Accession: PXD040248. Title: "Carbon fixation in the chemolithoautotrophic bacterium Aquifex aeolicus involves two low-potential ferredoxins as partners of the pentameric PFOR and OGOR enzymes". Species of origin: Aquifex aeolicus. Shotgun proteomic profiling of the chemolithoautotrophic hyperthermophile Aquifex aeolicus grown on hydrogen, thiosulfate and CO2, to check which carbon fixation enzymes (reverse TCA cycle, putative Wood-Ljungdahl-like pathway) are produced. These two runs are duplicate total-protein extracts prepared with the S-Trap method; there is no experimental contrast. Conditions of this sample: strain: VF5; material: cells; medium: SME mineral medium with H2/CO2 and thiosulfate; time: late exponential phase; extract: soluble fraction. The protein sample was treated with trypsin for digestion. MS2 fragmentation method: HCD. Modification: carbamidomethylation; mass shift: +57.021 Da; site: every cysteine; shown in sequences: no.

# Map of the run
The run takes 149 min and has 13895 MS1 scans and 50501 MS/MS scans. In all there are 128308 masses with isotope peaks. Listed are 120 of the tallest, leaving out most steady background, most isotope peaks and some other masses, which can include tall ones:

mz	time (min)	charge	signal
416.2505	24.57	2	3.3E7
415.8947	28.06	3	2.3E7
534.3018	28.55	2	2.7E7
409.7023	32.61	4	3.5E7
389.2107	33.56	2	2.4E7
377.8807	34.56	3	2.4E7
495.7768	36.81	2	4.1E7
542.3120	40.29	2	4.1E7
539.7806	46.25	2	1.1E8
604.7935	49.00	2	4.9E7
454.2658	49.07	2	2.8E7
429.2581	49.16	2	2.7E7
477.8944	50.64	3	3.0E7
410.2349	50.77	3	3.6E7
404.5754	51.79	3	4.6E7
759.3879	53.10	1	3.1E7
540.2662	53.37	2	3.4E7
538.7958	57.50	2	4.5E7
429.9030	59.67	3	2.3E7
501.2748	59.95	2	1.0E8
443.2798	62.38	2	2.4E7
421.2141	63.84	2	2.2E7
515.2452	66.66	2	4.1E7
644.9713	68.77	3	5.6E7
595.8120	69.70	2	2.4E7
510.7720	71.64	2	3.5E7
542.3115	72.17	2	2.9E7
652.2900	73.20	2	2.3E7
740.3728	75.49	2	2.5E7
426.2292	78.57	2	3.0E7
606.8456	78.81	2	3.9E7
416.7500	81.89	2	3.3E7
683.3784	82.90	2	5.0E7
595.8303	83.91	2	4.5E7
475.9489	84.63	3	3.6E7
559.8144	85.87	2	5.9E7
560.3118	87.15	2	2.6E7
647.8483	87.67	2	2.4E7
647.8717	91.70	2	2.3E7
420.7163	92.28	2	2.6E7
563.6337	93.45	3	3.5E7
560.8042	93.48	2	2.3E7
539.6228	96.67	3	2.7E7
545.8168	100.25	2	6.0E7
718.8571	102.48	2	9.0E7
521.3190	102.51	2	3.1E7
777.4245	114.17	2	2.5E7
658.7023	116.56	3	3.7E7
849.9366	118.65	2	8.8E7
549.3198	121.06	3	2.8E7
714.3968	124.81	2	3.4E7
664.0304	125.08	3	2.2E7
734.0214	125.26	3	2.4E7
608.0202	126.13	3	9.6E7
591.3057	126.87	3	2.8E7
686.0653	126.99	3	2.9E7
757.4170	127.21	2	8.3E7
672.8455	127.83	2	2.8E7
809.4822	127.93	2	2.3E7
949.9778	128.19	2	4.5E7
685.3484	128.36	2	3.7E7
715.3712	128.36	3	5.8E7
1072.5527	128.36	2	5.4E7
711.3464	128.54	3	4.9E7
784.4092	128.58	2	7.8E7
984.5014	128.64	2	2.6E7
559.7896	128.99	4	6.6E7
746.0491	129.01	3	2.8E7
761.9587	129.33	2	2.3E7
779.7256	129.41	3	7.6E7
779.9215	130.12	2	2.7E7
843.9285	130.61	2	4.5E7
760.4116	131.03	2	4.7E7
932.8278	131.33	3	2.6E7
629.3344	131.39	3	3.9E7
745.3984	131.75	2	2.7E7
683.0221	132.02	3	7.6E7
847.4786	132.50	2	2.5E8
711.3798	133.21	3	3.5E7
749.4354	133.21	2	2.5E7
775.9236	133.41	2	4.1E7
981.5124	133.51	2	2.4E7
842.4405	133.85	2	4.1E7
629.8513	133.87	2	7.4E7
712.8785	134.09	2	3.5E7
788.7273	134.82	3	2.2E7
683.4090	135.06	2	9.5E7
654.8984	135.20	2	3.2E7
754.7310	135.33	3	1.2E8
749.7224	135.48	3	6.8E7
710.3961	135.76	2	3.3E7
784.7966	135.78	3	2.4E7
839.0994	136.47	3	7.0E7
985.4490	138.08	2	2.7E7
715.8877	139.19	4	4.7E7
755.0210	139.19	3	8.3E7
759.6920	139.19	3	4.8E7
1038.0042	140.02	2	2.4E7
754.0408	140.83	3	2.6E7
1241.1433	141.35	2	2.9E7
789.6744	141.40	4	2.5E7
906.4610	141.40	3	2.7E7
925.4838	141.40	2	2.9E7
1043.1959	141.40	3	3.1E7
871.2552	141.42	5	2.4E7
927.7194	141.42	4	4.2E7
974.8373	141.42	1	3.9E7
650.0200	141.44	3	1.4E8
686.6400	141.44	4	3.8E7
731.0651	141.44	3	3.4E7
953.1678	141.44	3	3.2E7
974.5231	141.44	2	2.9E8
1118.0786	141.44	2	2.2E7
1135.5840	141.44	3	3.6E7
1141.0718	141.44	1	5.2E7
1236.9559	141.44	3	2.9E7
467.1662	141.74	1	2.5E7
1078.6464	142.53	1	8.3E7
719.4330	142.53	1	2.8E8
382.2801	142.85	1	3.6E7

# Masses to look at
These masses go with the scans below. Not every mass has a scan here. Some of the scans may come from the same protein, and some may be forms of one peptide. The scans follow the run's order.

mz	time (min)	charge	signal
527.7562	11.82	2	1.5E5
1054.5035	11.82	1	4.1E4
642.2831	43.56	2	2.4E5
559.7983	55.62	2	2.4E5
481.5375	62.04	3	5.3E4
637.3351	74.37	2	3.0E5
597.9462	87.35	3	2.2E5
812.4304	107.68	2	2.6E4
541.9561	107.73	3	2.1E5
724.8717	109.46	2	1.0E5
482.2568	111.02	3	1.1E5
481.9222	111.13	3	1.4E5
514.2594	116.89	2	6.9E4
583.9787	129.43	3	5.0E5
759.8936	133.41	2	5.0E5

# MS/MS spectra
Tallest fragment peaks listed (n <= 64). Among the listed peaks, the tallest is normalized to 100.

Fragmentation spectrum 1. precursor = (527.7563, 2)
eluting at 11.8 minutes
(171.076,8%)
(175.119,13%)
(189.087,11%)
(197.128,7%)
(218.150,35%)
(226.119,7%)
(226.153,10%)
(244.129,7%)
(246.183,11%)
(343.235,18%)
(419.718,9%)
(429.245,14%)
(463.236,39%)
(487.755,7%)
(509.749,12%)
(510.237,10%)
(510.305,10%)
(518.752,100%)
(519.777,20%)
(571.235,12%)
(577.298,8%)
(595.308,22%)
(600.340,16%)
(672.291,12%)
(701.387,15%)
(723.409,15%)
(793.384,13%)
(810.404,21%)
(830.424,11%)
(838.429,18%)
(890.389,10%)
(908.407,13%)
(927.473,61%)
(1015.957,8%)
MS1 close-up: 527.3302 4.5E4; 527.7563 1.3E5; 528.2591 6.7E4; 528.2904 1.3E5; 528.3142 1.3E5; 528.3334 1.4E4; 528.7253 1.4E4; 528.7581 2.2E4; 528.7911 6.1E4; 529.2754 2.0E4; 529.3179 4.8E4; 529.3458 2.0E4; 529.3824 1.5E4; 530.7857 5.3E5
Matched peaks:
m/z 218.150: y2
m/z 595.308: y5
m/z 723.409: y6
m/z 838.429: y7
m/z 419.718: y7++
m/z 463.236: y8++
m/z 908.407: b8
m/z 577.298: y5-H2O
m/z 571.235: b5-H2O
m/z 672.291: b6-H2O
m/z 890.389: b8-H2O
m/z 189.087: a2
m/z 518.752: parent-H2O++
m/z 244.129: int DK
Best hit: ESDKETFAK (very high, 98%)
Protein: Glutamate ammonia ligase adenylyl-transferase (glnE, O67651)
Probably co-isolated: KPETPQEVK, charge 2, m/z 528.29; its peaks: b2 226.153, y2 246.183, y5 600.340, y6 701.387, b7 810.404, y7 830.424

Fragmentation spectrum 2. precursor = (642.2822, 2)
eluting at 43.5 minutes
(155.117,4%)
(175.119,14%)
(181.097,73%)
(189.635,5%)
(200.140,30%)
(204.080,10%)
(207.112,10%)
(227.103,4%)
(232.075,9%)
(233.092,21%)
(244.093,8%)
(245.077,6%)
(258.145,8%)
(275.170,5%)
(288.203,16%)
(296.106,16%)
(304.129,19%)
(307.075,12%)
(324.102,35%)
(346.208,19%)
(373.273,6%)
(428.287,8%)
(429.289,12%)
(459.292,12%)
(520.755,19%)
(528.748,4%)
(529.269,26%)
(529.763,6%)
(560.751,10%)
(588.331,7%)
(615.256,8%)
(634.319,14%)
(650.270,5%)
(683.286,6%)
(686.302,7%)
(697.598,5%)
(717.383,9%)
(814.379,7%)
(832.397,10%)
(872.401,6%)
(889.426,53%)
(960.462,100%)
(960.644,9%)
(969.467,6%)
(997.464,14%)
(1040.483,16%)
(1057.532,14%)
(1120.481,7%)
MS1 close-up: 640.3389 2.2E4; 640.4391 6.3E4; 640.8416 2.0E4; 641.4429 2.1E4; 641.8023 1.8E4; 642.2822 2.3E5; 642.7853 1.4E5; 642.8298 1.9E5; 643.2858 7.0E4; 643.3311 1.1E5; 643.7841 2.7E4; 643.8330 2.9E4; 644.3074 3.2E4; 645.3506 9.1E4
Matched peaks:
m/z 275.170: y2
m/z 346.208: y3
m/z 459.292: y4
m/z 588.331: y5
m/z 717.383: y6
m/z 832.397: y7
m/z 889.426: y8
m/z 960.462: y9
m/z 560.751: y10++
m/z 324.102: b2
m/z 258.145: y2-NH3
m/z 872.401: y8-NH3
m/z 296.106: a2
m/z 204.080: int CA-CO
m/z 232.075: int CA
m/z 244.093: int AGD
m/z 245.077: int DE
Best hit: YCAGDEELAQK (very high, 99%)
Protein: Glutamate ammonia ligase adenylyl-transferase (glnE, O67651)

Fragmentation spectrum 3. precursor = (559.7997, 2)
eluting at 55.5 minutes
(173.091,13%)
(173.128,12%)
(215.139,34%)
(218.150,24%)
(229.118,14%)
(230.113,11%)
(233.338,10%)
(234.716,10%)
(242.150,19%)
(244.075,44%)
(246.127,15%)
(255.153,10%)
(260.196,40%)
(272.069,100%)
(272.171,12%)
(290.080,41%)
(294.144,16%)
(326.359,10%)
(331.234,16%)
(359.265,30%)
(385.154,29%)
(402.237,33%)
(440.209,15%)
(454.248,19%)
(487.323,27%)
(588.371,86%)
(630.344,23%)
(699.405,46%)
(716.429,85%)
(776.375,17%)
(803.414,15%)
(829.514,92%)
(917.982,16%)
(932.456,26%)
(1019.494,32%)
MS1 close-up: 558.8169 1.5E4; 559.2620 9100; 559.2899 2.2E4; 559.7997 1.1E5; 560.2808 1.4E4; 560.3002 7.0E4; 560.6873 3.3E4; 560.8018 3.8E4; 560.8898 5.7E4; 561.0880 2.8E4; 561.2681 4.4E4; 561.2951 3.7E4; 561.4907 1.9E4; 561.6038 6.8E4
Matched peaks:
m/z 260.196: y2
m/z 359.265: y3
m/z 487.323: y4
m/z 588.371: y5
m/z 716.429: y6
m/z 829.514: y7
m/z 290.080: b2
m/z 699.405: y6-NH3
m/z 272.069: b2-H2O
m/z 385.154: b3-H2O
m/z 230.113: int QT
m/z 242.150: int LQ
Best hit: ECLQTQVLK (very high, 99%)
Protein: Glutamate ammonia ligase adenylyl-transferase (glnE, O67651)

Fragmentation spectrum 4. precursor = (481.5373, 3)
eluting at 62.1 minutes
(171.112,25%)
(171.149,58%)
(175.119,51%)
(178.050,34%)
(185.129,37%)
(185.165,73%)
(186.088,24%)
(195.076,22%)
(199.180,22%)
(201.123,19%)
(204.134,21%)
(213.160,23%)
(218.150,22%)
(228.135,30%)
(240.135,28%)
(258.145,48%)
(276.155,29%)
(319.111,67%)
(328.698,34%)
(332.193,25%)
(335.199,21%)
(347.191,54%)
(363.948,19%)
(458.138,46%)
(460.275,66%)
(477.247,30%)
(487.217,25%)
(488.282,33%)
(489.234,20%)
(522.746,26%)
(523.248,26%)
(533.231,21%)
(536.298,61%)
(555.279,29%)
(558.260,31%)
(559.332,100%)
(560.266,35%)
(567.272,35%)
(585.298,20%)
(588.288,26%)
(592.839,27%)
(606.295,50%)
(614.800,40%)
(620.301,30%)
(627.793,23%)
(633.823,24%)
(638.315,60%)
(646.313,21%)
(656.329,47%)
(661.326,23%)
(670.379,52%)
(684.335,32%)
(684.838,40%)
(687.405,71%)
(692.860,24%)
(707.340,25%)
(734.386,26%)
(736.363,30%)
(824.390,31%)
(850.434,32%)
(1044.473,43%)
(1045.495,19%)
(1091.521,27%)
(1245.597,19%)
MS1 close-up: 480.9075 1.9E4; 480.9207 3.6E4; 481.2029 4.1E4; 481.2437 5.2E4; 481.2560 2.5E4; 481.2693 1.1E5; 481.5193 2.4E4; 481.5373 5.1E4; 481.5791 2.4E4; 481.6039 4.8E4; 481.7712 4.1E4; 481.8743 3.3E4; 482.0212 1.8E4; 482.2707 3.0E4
Matched peaks: nothing assigned
Best hit: not identified

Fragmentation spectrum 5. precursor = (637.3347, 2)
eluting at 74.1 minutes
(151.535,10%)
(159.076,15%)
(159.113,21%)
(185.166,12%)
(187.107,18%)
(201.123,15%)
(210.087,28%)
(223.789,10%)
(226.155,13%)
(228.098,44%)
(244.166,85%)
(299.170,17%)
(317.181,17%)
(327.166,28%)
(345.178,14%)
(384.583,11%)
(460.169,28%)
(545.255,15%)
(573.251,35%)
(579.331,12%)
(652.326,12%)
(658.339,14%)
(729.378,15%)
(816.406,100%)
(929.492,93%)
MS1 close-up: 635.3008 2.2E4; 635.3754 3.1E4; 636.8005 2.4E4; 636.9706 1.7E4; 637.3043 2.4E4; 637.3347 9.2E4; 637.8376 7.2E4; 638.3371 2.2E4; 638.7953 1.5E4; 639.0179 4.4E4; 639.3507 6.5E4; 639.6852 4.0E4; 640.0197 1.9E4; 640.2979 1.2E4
Matched peaks:
m/z 244.166: y2
m/z 729.378: y6
m/z 816.406: y7
m/z 929.492: y8
m/z 159.076: b2
m/z 345.178: b4
m/z 226.155: y2-H2O
m/z 228.098: b3-H2O
m/z 327.166: b4-H2O
m/z 317.181: a4
m/z 159.113: int SV-CO
m/z 187.107: int SV
m/z 201.123: int LS
m/z 460.169: int SEQD
Best hit: GTSVLSEQDIPK (high, 90%)
Protein: Glutamate ammonia ligase adenylyl-transferase (glnE, O67651)

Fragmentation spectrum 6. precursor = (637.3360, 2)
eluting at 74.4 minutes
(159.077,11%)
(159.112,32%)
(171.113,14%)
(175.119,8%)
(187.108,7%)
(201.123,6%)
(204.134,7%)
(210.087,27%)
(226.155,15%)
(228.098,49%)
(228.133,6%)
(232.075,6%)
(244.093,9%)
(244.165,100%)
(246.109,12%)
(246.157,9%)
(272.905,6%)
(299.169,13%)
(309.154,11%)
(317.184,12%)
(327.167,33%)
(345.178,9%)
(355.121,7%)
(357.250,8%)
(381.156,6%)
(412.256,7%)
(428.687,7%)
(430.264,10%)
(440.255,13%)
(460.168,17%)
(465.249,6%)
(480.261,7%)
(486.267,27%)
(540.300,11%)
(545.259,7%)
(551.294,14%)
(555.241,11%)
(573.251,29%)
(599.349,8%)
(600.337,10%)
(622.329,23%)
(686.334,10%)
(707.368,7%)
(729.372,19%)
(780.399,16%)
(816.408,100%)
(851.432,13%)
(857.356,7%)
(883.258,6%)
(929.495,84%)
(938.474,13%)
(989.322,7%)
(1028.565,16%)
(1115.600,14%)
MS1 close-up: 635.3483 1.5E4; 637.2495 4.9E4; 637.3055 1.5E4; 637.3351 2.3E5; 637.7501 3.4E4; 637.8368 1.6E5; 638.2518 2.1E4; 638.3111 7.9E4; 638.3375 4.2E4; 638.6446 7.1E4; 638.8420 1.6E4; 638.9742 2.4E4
Same precursor as scan 5 and at about the same time. The peaks in common include that scan's b2, b4, y2, y6, y7 and y8.
Matched peaks:
m/z 244.165: y2
m/z 357.250: y3
m/z 600.337: y5
m/z 729.372: y6
m/z 816.408: y7
m/z 929.495: y8
m/z 465.249: y8++
m/z 1028.565: y9
m/z 1115.600: y10
m/z 159.077: b2
m/z 246.109: b3
m/z 345.178: b4
m/z 226.155: y2-H2O
m/z 228.098: b3-H2O
m/z 327.167: b4-H2O
m/z 440.255: b5-H2O
m/z 317.184: a4
m/z 159.112: int SV-CO
m/z 187.108: int SV
m/z 201.123: int LS
m/z 244.093: int QD
m/z 460.168: int SEQD
Best hit: GTSVLSEQDIPK (very high, 99%)
Protein: Glutamate ammonia ligase adenylyl-transferase (glnE, O67651)
Probably co-isolated: AVICASTGNTSASAAAYAAR, charge 3, m/z 638.31; its peaks: b2 171.113, y1 175.119, y2 246.157, y4 480.261, y5 551.294, y6 622.329, y8 780.399, y9 851.432, y10 938.474

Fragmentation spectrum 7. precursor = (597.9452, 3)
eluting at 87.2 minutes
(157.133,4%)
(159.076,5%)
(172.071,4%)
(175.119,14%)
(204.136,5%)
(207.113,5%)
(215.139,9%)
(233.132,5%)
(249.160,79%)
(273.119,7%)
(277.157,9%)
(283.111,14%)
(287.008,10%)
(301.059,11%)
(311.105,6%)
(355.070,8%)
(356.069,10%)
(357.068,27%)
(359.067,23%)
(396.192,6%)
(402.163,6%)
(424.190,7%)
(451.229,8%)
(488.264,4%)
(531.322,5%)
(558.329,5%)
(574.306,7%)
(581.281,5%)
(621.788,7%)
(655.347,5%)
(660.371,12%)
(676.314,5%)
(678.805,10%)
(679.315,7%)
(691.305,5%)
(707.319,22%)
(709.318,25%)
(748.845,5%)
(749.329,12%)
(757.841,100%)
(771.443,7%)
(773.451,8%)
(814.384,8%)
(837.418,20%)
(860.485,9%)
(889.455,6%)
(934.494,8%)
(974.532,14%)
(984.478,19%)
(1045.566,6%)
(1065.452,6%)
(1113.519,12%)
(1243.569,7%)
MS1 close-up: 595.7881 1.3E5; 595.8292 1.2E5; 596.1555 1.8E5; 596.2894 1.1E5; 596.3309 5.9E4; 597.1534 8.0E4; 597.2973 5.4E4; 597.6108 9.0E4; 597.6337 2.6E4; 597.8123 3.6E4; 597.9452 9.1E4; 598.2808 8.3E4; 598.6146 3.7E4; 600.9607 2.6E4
Matched peaks:
m/z 175.119: y1
m/z 451.229: y3
m/z 709.318: y5
m/z 837.418: y6
m/z 984.478: y7
m/z 1113.519: y8
m/z 621.788: y9++
m/z 678.805: y10++
m/z 707.319: y11++
m/z 757.841: y12++
m/z 814.384: y13++
m/z 277.157: b2
m/z 691.305: y5-H2O
m/z 748.845: y12-H2O++
m/z 749.329: y12-NH3++
m/z 249.160: a2
m/z 159.076: int TG
m/z 172.071: int GN
m/z 215.139: int IT
m/z 273.119: int TGN
m/z 402.163: int TGNE
Best hit: YITGNEEFKEEFER via the M+1 peak (very high, 99%)
Protein: Glutamate ammonia ligase adenylyl-transferase (glnE, O67651)

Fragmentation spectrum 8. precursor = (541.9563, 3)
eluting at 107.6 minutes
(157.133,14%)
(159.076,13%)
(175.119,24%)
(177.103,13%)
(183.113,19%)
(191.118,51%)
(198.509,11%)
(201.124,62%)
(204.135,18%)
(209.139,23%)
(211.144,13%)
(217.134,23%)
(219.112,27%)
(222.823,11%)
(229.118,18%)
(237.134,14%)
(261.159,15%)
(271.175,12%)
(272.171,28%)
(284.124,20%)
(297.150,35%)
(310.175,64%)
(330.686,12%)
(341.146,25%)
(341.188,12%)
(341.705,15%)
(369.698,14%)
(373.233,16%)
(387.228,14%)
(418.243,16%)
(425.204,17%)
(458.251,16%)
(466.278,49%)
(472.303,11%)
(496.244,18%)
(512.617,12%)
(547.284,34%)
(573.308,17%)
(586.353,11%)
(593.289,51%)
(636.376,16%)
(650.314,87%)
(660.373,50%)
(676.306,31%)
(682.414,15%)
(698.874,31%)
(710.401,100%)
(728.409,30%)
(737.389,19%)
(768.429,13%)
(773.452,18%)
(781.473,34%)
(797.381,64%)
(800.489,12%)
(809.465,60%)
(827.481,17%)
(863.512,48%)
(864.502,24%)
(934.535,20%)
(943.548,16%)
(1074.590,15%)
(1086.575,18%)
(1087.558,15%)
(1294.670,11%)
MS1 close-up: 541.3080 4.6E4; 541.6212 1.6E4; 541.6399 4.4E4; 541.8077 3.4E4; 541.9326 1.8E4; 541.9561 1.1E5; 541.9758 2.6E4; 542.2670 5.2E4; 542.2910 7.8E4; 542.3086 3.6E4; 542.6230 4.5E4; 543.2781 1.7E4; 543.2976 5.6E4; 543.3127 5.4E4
Matched peaks:
m/z 310.175: y2
m/z 425.204: y3
m/z 496.244: y4
m/z 593.289: y5
m/z 297.150: y5++
m/z 650.314: y6
m/z 797.381: y7
m/z 229.118: b2
m/z 728.409: b6
m/z 827.481: b7
m/z 466.278: b4-H2O
m/z 710.401: b6-H2O
m/z 809.465: b7-H2O
m/z 201.124: a2
m/z 284.124: int PAD
m/z 341.146: int GPAD
Best hit: EVVRPFVFGPADYK (very high, 99%)
Protein: Glutamate ammonia ligase adenylyl-transferase (glnE, O67651)

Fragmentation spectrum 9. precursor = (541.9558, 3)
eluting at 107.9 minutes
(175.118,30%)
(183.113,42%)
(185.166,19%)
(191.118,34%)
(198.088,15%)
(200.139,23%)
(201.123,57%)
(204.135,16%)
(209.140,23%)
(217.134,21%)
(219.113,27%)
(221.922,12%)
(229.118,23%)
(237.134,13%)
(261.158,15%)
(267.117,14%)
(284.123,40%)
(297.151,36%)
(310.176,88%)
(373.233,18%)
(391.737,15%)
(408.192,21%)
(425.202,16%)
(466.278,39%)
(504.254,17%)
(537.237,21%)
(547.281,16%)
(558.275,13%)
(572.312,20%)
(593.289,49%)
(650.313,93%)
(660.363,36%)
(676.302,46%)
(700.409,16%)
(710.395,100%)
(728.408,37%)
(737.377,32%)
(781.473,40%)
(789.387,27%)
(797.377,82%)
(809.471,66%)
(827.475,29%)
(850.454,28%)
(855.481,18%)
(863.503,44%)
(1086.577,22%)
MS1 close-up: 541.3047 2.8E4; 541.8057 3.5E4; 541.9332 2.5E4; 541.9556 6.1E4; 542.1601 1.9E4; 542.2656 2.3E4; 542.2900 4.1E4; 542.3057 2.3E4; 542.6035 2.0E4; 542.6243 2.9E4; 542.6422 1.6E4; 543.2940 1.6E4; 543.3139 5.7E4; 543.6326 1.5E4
Same precursor as scan 8 and at about the same time. The peaks in common include that scan's b6, b7, y2, y3, y5, y5++, y6 and y7.
Matched peaks:
m/z 310.176: y2
m/z 425.202: y3
m/z 593.289: y5
m/z 297.151: y5++
m/z 650.313: y6
m/z 797.377: y7
m/z 229.118: b2
m/z 728.408: b6
m/z 827.475: b7
m/z 466.278: b4-H2O
m/z 710.395: b6-H2O
m/z 809.471: b7-H2O
m/z 201.123: a2
m/z 700.409: a6
m/z 284.123: int PAD
Best hit: EVVRPFVFGPADYK (very high, 99%)
Protein: Glutamate ammonia ligase adenylyl-transferase (glnE, O67651)

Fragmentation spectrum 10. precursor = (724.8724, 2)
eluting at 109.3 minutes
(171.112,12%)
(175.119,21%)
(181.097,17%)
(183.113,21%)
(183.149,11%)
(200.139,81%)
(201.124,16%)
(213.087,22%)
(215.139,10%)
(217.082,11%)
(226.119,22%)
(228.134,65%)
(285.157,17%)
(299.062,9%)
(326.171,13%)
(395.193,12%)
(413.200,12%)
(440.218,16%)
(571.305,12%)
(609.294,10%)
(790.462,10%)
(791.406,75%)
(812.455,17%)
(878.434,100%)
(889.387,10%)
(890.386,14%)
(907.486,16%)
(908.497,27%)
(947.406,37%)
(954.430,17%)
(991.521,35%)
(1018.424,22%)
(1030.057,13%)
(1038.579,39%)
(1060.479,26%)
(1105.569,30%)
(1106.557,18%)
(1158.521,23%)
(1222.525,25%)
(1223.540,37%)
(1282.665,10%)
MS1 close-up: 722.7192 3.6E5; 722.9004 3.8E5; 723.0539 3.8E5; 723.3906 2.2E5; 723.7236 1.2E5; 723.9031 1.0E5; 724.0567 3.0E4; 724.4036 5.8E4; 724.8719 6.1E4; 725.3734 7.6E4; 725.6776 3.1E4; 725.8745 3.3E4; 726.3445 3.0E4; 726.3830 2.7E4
Matched peaks:
m/z 175.119: y1
m/z 791.406: y6
m/z 878.434: y7
m/z 991.521: y8
m/z 1105.569: y9
m/z 571.305: b5
m/z 213.087: b2-H2O
m/z 326.171: b3-H2O
m/z 440.218: b4-H2O
Best hit: ETLNLSPENLYR (high, 90%)
Protein: Glutamate ammonia ligase adenylyl-transferase (glnE, O67651)

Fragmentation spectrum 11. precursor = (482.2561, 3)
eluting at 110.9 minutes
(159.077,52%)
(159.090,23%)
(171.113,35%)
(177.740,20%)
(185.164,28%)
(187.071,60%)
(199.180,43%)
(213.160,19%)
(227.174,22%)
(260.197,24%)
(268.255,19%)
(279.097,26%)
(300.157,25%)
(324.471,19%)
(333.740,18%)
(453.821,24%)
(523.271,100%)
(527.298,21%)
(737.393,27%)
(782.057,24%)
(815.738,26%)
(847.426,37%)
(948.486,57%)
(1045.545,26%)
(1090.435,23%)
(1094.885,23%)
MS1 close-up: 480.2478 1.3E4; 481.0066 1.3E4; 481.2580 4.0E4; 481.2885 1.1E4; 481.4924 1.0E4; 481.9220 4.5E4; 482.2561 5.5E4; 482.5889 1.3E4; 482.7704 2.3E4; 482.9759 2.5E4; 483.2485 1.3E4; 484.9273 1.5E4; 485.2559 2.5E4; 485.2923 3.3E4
Matched peaks:
m/z 847.426: y6
m/z 948.486: y7
m/z 1045.545: y8
m/z 523.271: y8++
m/z 187.071: b2
m/z 300.157: b3
m/z 159.077: a2
m/z 185.164: int LV-CO
m/z 213.160: int LV
Best hit: GELVPTFDFYKK via the M+1 peak (high, 90%)
Protein: Glutamate ammonia ligase adenylyl-transferase (glnE, O67651)

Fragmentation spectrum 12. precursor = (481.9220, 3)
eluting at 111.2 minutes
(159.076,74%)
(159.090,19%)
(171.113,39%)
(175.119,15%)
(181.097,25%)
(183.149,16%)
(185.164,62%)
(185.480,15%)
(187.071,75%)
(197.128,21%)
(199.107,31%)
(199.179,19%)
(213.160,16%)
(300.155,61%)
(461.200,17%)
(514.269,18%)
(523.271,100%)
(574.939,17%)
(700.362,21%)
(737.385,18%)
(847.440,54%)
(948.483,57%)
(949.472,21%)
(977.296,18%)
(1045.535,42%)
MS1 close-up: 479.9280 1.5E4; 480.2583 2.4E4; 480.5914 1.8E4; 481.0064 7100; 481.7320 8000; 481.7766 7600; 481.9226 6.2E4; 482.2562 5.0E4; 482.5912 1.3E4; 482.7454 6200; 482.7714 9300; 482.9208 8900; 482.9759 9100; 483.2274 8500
Matched peaks:
m/z 700.362: y5
m/z 847.440: y6
m/z 948.483: y7
m/z 1045.535: y8
m/z 523.271: y8++
m/z 187.071: b2
m/z 300.155: b3
m/z 514.269: y8-H2O++
m/z 159.076: a2
m/z 171.113: int PT-CO
m/z 181.097: int PT-H2O
m/z 185.164: int LV-CO
m/z 197.128: int VP
m/z 199.107: int PT
m/z 213.160: int LV
m/z 461.200: int PTFD
Best hit: GELVPTFDFYKK (very high, 99%)
Protein: Glutamate ammonia ligase adenylyl-transferase (glnE, O67651)

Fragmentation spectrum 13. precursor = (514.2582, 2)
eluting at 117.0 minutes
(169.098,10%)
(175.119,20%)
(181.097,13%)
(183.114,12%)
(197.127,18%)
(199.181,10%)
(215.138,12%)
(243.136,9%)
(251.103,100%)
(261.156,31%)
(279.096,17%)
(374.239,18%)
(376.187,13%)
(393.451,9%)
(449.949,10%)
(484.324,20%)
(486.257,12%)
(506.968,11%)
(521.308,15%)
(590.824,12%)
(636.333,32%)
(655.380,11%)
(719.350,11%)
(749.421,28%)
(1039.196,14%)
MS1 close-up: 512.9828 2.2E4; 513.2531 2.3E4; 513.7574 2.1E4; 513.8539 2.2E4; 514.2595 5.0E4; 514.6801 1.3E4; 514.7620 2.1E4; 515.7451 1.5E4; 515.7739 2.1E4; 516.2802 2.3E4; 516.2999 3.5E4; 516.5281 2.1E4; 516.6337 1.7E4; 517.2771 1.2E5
Matched peaks:
m/z 261.156: y2
m/z 374.239: y3
m/z 521.308: y4
m/z 636.333: y5
m/z 749.421: y6
m/z 279.096: b2
m/z 251.103: a2
m/z 376.187: int IDF
Best hit: DYIDFLNK (very high, 99%)
Protein: Probable inorganic carbon transporter subunit DabA (dabA, O67026)

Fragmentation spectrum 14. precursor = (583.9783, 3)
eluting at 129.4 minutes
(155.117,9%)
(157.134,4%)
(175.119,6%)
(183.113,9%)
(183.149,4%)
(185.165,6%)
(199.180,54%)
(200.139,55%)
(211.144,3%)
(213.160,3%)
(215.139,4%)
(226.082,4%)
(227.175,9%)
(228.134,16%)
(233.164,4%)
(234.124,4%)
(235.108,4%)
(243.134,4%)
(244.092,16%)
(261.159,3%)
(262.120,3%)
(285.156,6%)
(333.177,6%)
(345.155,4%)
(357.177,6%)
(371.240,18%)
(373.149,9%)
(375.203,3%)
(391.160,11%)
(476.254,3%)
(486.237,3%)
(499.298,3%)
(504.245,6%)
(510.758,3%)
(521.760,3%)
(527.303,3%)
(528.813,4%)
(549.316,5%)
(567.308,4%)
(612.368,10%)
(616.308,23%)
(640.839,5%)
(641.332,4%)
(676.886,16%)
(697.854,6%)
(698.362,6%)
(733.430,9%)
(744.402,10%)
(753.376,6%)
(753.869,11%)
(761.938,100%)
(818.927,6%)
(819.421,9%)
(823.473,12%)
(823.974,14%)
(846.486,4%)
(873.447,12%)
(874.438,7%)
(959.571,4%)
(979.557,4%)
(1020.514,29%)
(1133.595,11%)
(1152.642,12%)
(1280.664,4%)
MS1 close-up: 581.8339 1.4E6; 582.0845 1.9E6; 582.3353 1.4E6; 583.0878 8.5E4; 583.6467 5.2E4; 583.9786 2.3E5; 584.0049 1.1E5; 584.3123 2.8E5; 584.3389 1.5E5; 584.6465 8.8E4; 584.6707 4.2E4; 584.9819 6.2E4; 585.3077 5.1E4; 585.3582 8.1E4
Matched peaks:
m/z 333.177: y3
m/z 616.308: y5
m/z 744.402: y6
m/z 873.447: y7
m/z 1020.514: y8
m/z 510.758: y8++
m/z 1133.595: y9
m/z 567.308: y9++
m/z 1280.664: y10
m/z 640.839: y10++
m/z 697.854: y11++
m/z 818.927: y13++
m/z 227.175: b2
m/z 753.376: y12-H2O++
m/z 753.869: y12-NH3++
m/z 199.180: a2
m/z 357.177: int IEN
m/z 373.149: int WGE
m/z 375.203: int NFL
m/z 391.160: int ENF
m/z 504.245: int IENF
m/z 698.362: y11++ isotope
m/z 819.421: y13++ isotope
Best hit: LIENFLFEKPWGEK (very high, 99%)
Protein: Glutamate ammonia ligase adenylyl-transferase (glnE, O67651)

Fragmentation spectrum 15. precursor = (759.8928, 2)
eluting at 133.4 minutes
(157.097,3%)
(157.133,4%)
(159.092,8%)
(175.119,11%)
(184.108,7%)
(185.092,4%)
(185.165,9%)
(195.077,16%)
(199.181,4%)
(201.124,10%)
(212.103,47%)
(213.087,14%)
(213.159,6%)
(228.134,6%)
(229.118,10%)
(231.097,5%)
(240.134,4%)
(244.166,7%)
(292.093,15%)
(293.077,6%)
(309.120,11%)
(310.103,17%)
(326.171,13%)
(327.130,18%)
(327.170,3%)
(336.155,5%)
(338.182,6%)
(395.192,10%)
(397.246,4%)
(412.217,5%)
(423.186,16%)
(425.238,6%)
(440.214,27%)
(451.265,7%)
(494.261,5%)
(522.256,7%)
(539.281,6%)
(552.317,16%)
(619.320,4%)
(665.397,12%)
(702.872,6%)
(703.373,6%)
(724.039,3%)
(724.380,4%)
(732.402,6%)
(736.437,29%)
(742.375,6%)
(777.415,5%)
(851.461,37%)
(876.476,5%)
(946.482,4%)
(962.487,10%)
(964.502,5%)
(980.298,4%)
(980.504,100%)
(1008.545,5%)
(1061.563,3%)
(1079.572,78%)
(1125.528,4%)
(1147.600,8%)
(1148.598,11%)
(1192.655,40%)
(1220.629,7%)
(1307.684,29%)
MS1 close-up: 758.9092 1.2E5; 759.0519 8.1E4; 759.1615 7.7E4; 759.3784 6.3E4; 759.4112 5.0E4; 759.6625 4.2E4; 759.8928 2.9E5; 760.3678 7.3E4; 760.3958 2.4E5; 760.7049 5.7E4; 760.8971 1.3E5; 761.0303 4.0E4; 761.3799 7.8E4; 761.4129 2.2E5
Matched peaks:
m/z 175.119: y1
m/z 338.182: y2
m/z 451.265: y3
m/z 552.317: y4
m/z 665.397: y5
m/z 736.437: y6
m/z 851.461: y7
m/z 980.504: y8
m/z 1079.572: y9
m/z 1192.655: y10
m/z 1307.684: y11
m/z 702.872: y12++
m/z 212.103: b2
m/z 327.130: b3
m/z 440.214: b4
m/z 539.281: b5
m/z 962.487: y8-H2O
m/z 1061.563: y9-H2O
m/z 195.077: b2-NH3
m/z 309.120: b3-H2O
m/z 310.103: b3-NH3
m/z 423.186: b4-NH3
m/z 522.256: b5-NH3
m/z 184.108: a2
m/z 412.217: a4
m/z 185.092: int PD-CO
m/z 185.165: int LV-CO
m/z 201.124: int DL-CO
m/z 213.087: int PD
m/z 213.159: int LV
m/z 229.118: int DL
m/z 326.171: int PDL
m/z 425.238: int PDLV
m/z 703.373: y12++ isotope
Best hit: NPDLVEDALTLYR (very high, 99%)
Protein: Glutamate ammonia ligase adenylyl-transferase (glnE, O67651)

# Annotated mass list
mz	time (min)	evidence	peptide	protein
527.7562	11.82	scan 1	ESDKETFAK	glnE
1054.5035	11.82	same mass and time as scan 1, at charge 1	ESDKETFAK	glnE
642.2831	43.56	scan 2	YCAGDEELAQK	glnE
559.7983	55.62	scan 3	ECLQTQVLK	glnE
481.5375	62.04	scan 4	unknown	-
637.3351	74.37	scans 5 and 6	GTSVLSEQDIPK	glnE
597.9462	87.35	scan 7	YITGNEEFKEEFER via the M+1 peak	glnE
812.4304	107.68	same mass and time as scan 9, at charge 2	EVVRPFVFGPADYK	glnE
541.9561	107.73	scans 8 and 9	EVVRPFVFGPADYK	glnE
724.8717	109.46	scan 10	ETLNLSPENLYR	glnE
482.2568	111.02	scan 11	GELVPTFDFYKK via the M+1 peak	glnE
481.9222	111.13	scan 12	GELVPTFDFYKK	glnE
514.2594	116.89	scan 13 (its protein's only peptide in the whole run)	DYIDFLNK	dabA (rests on one peptide)
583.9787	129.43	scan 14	LIENFLFEKPWGEK	glnE
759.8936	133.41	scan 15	NPDLVEDALTLYR	glnE

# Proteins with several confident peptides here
- Scans 1, 2, 3, 5, 6, 7, 8, 9, 10, 11, 12, 14 and 15: 10 peptides of Glutamate ammonia ligase adenylyl-transferase (glnE, O67651). These scans cover residues 143-153, 157-170, 268-285, 443-455, 472-483, 605-616, 635-662 and 753-764 of its 797 residues.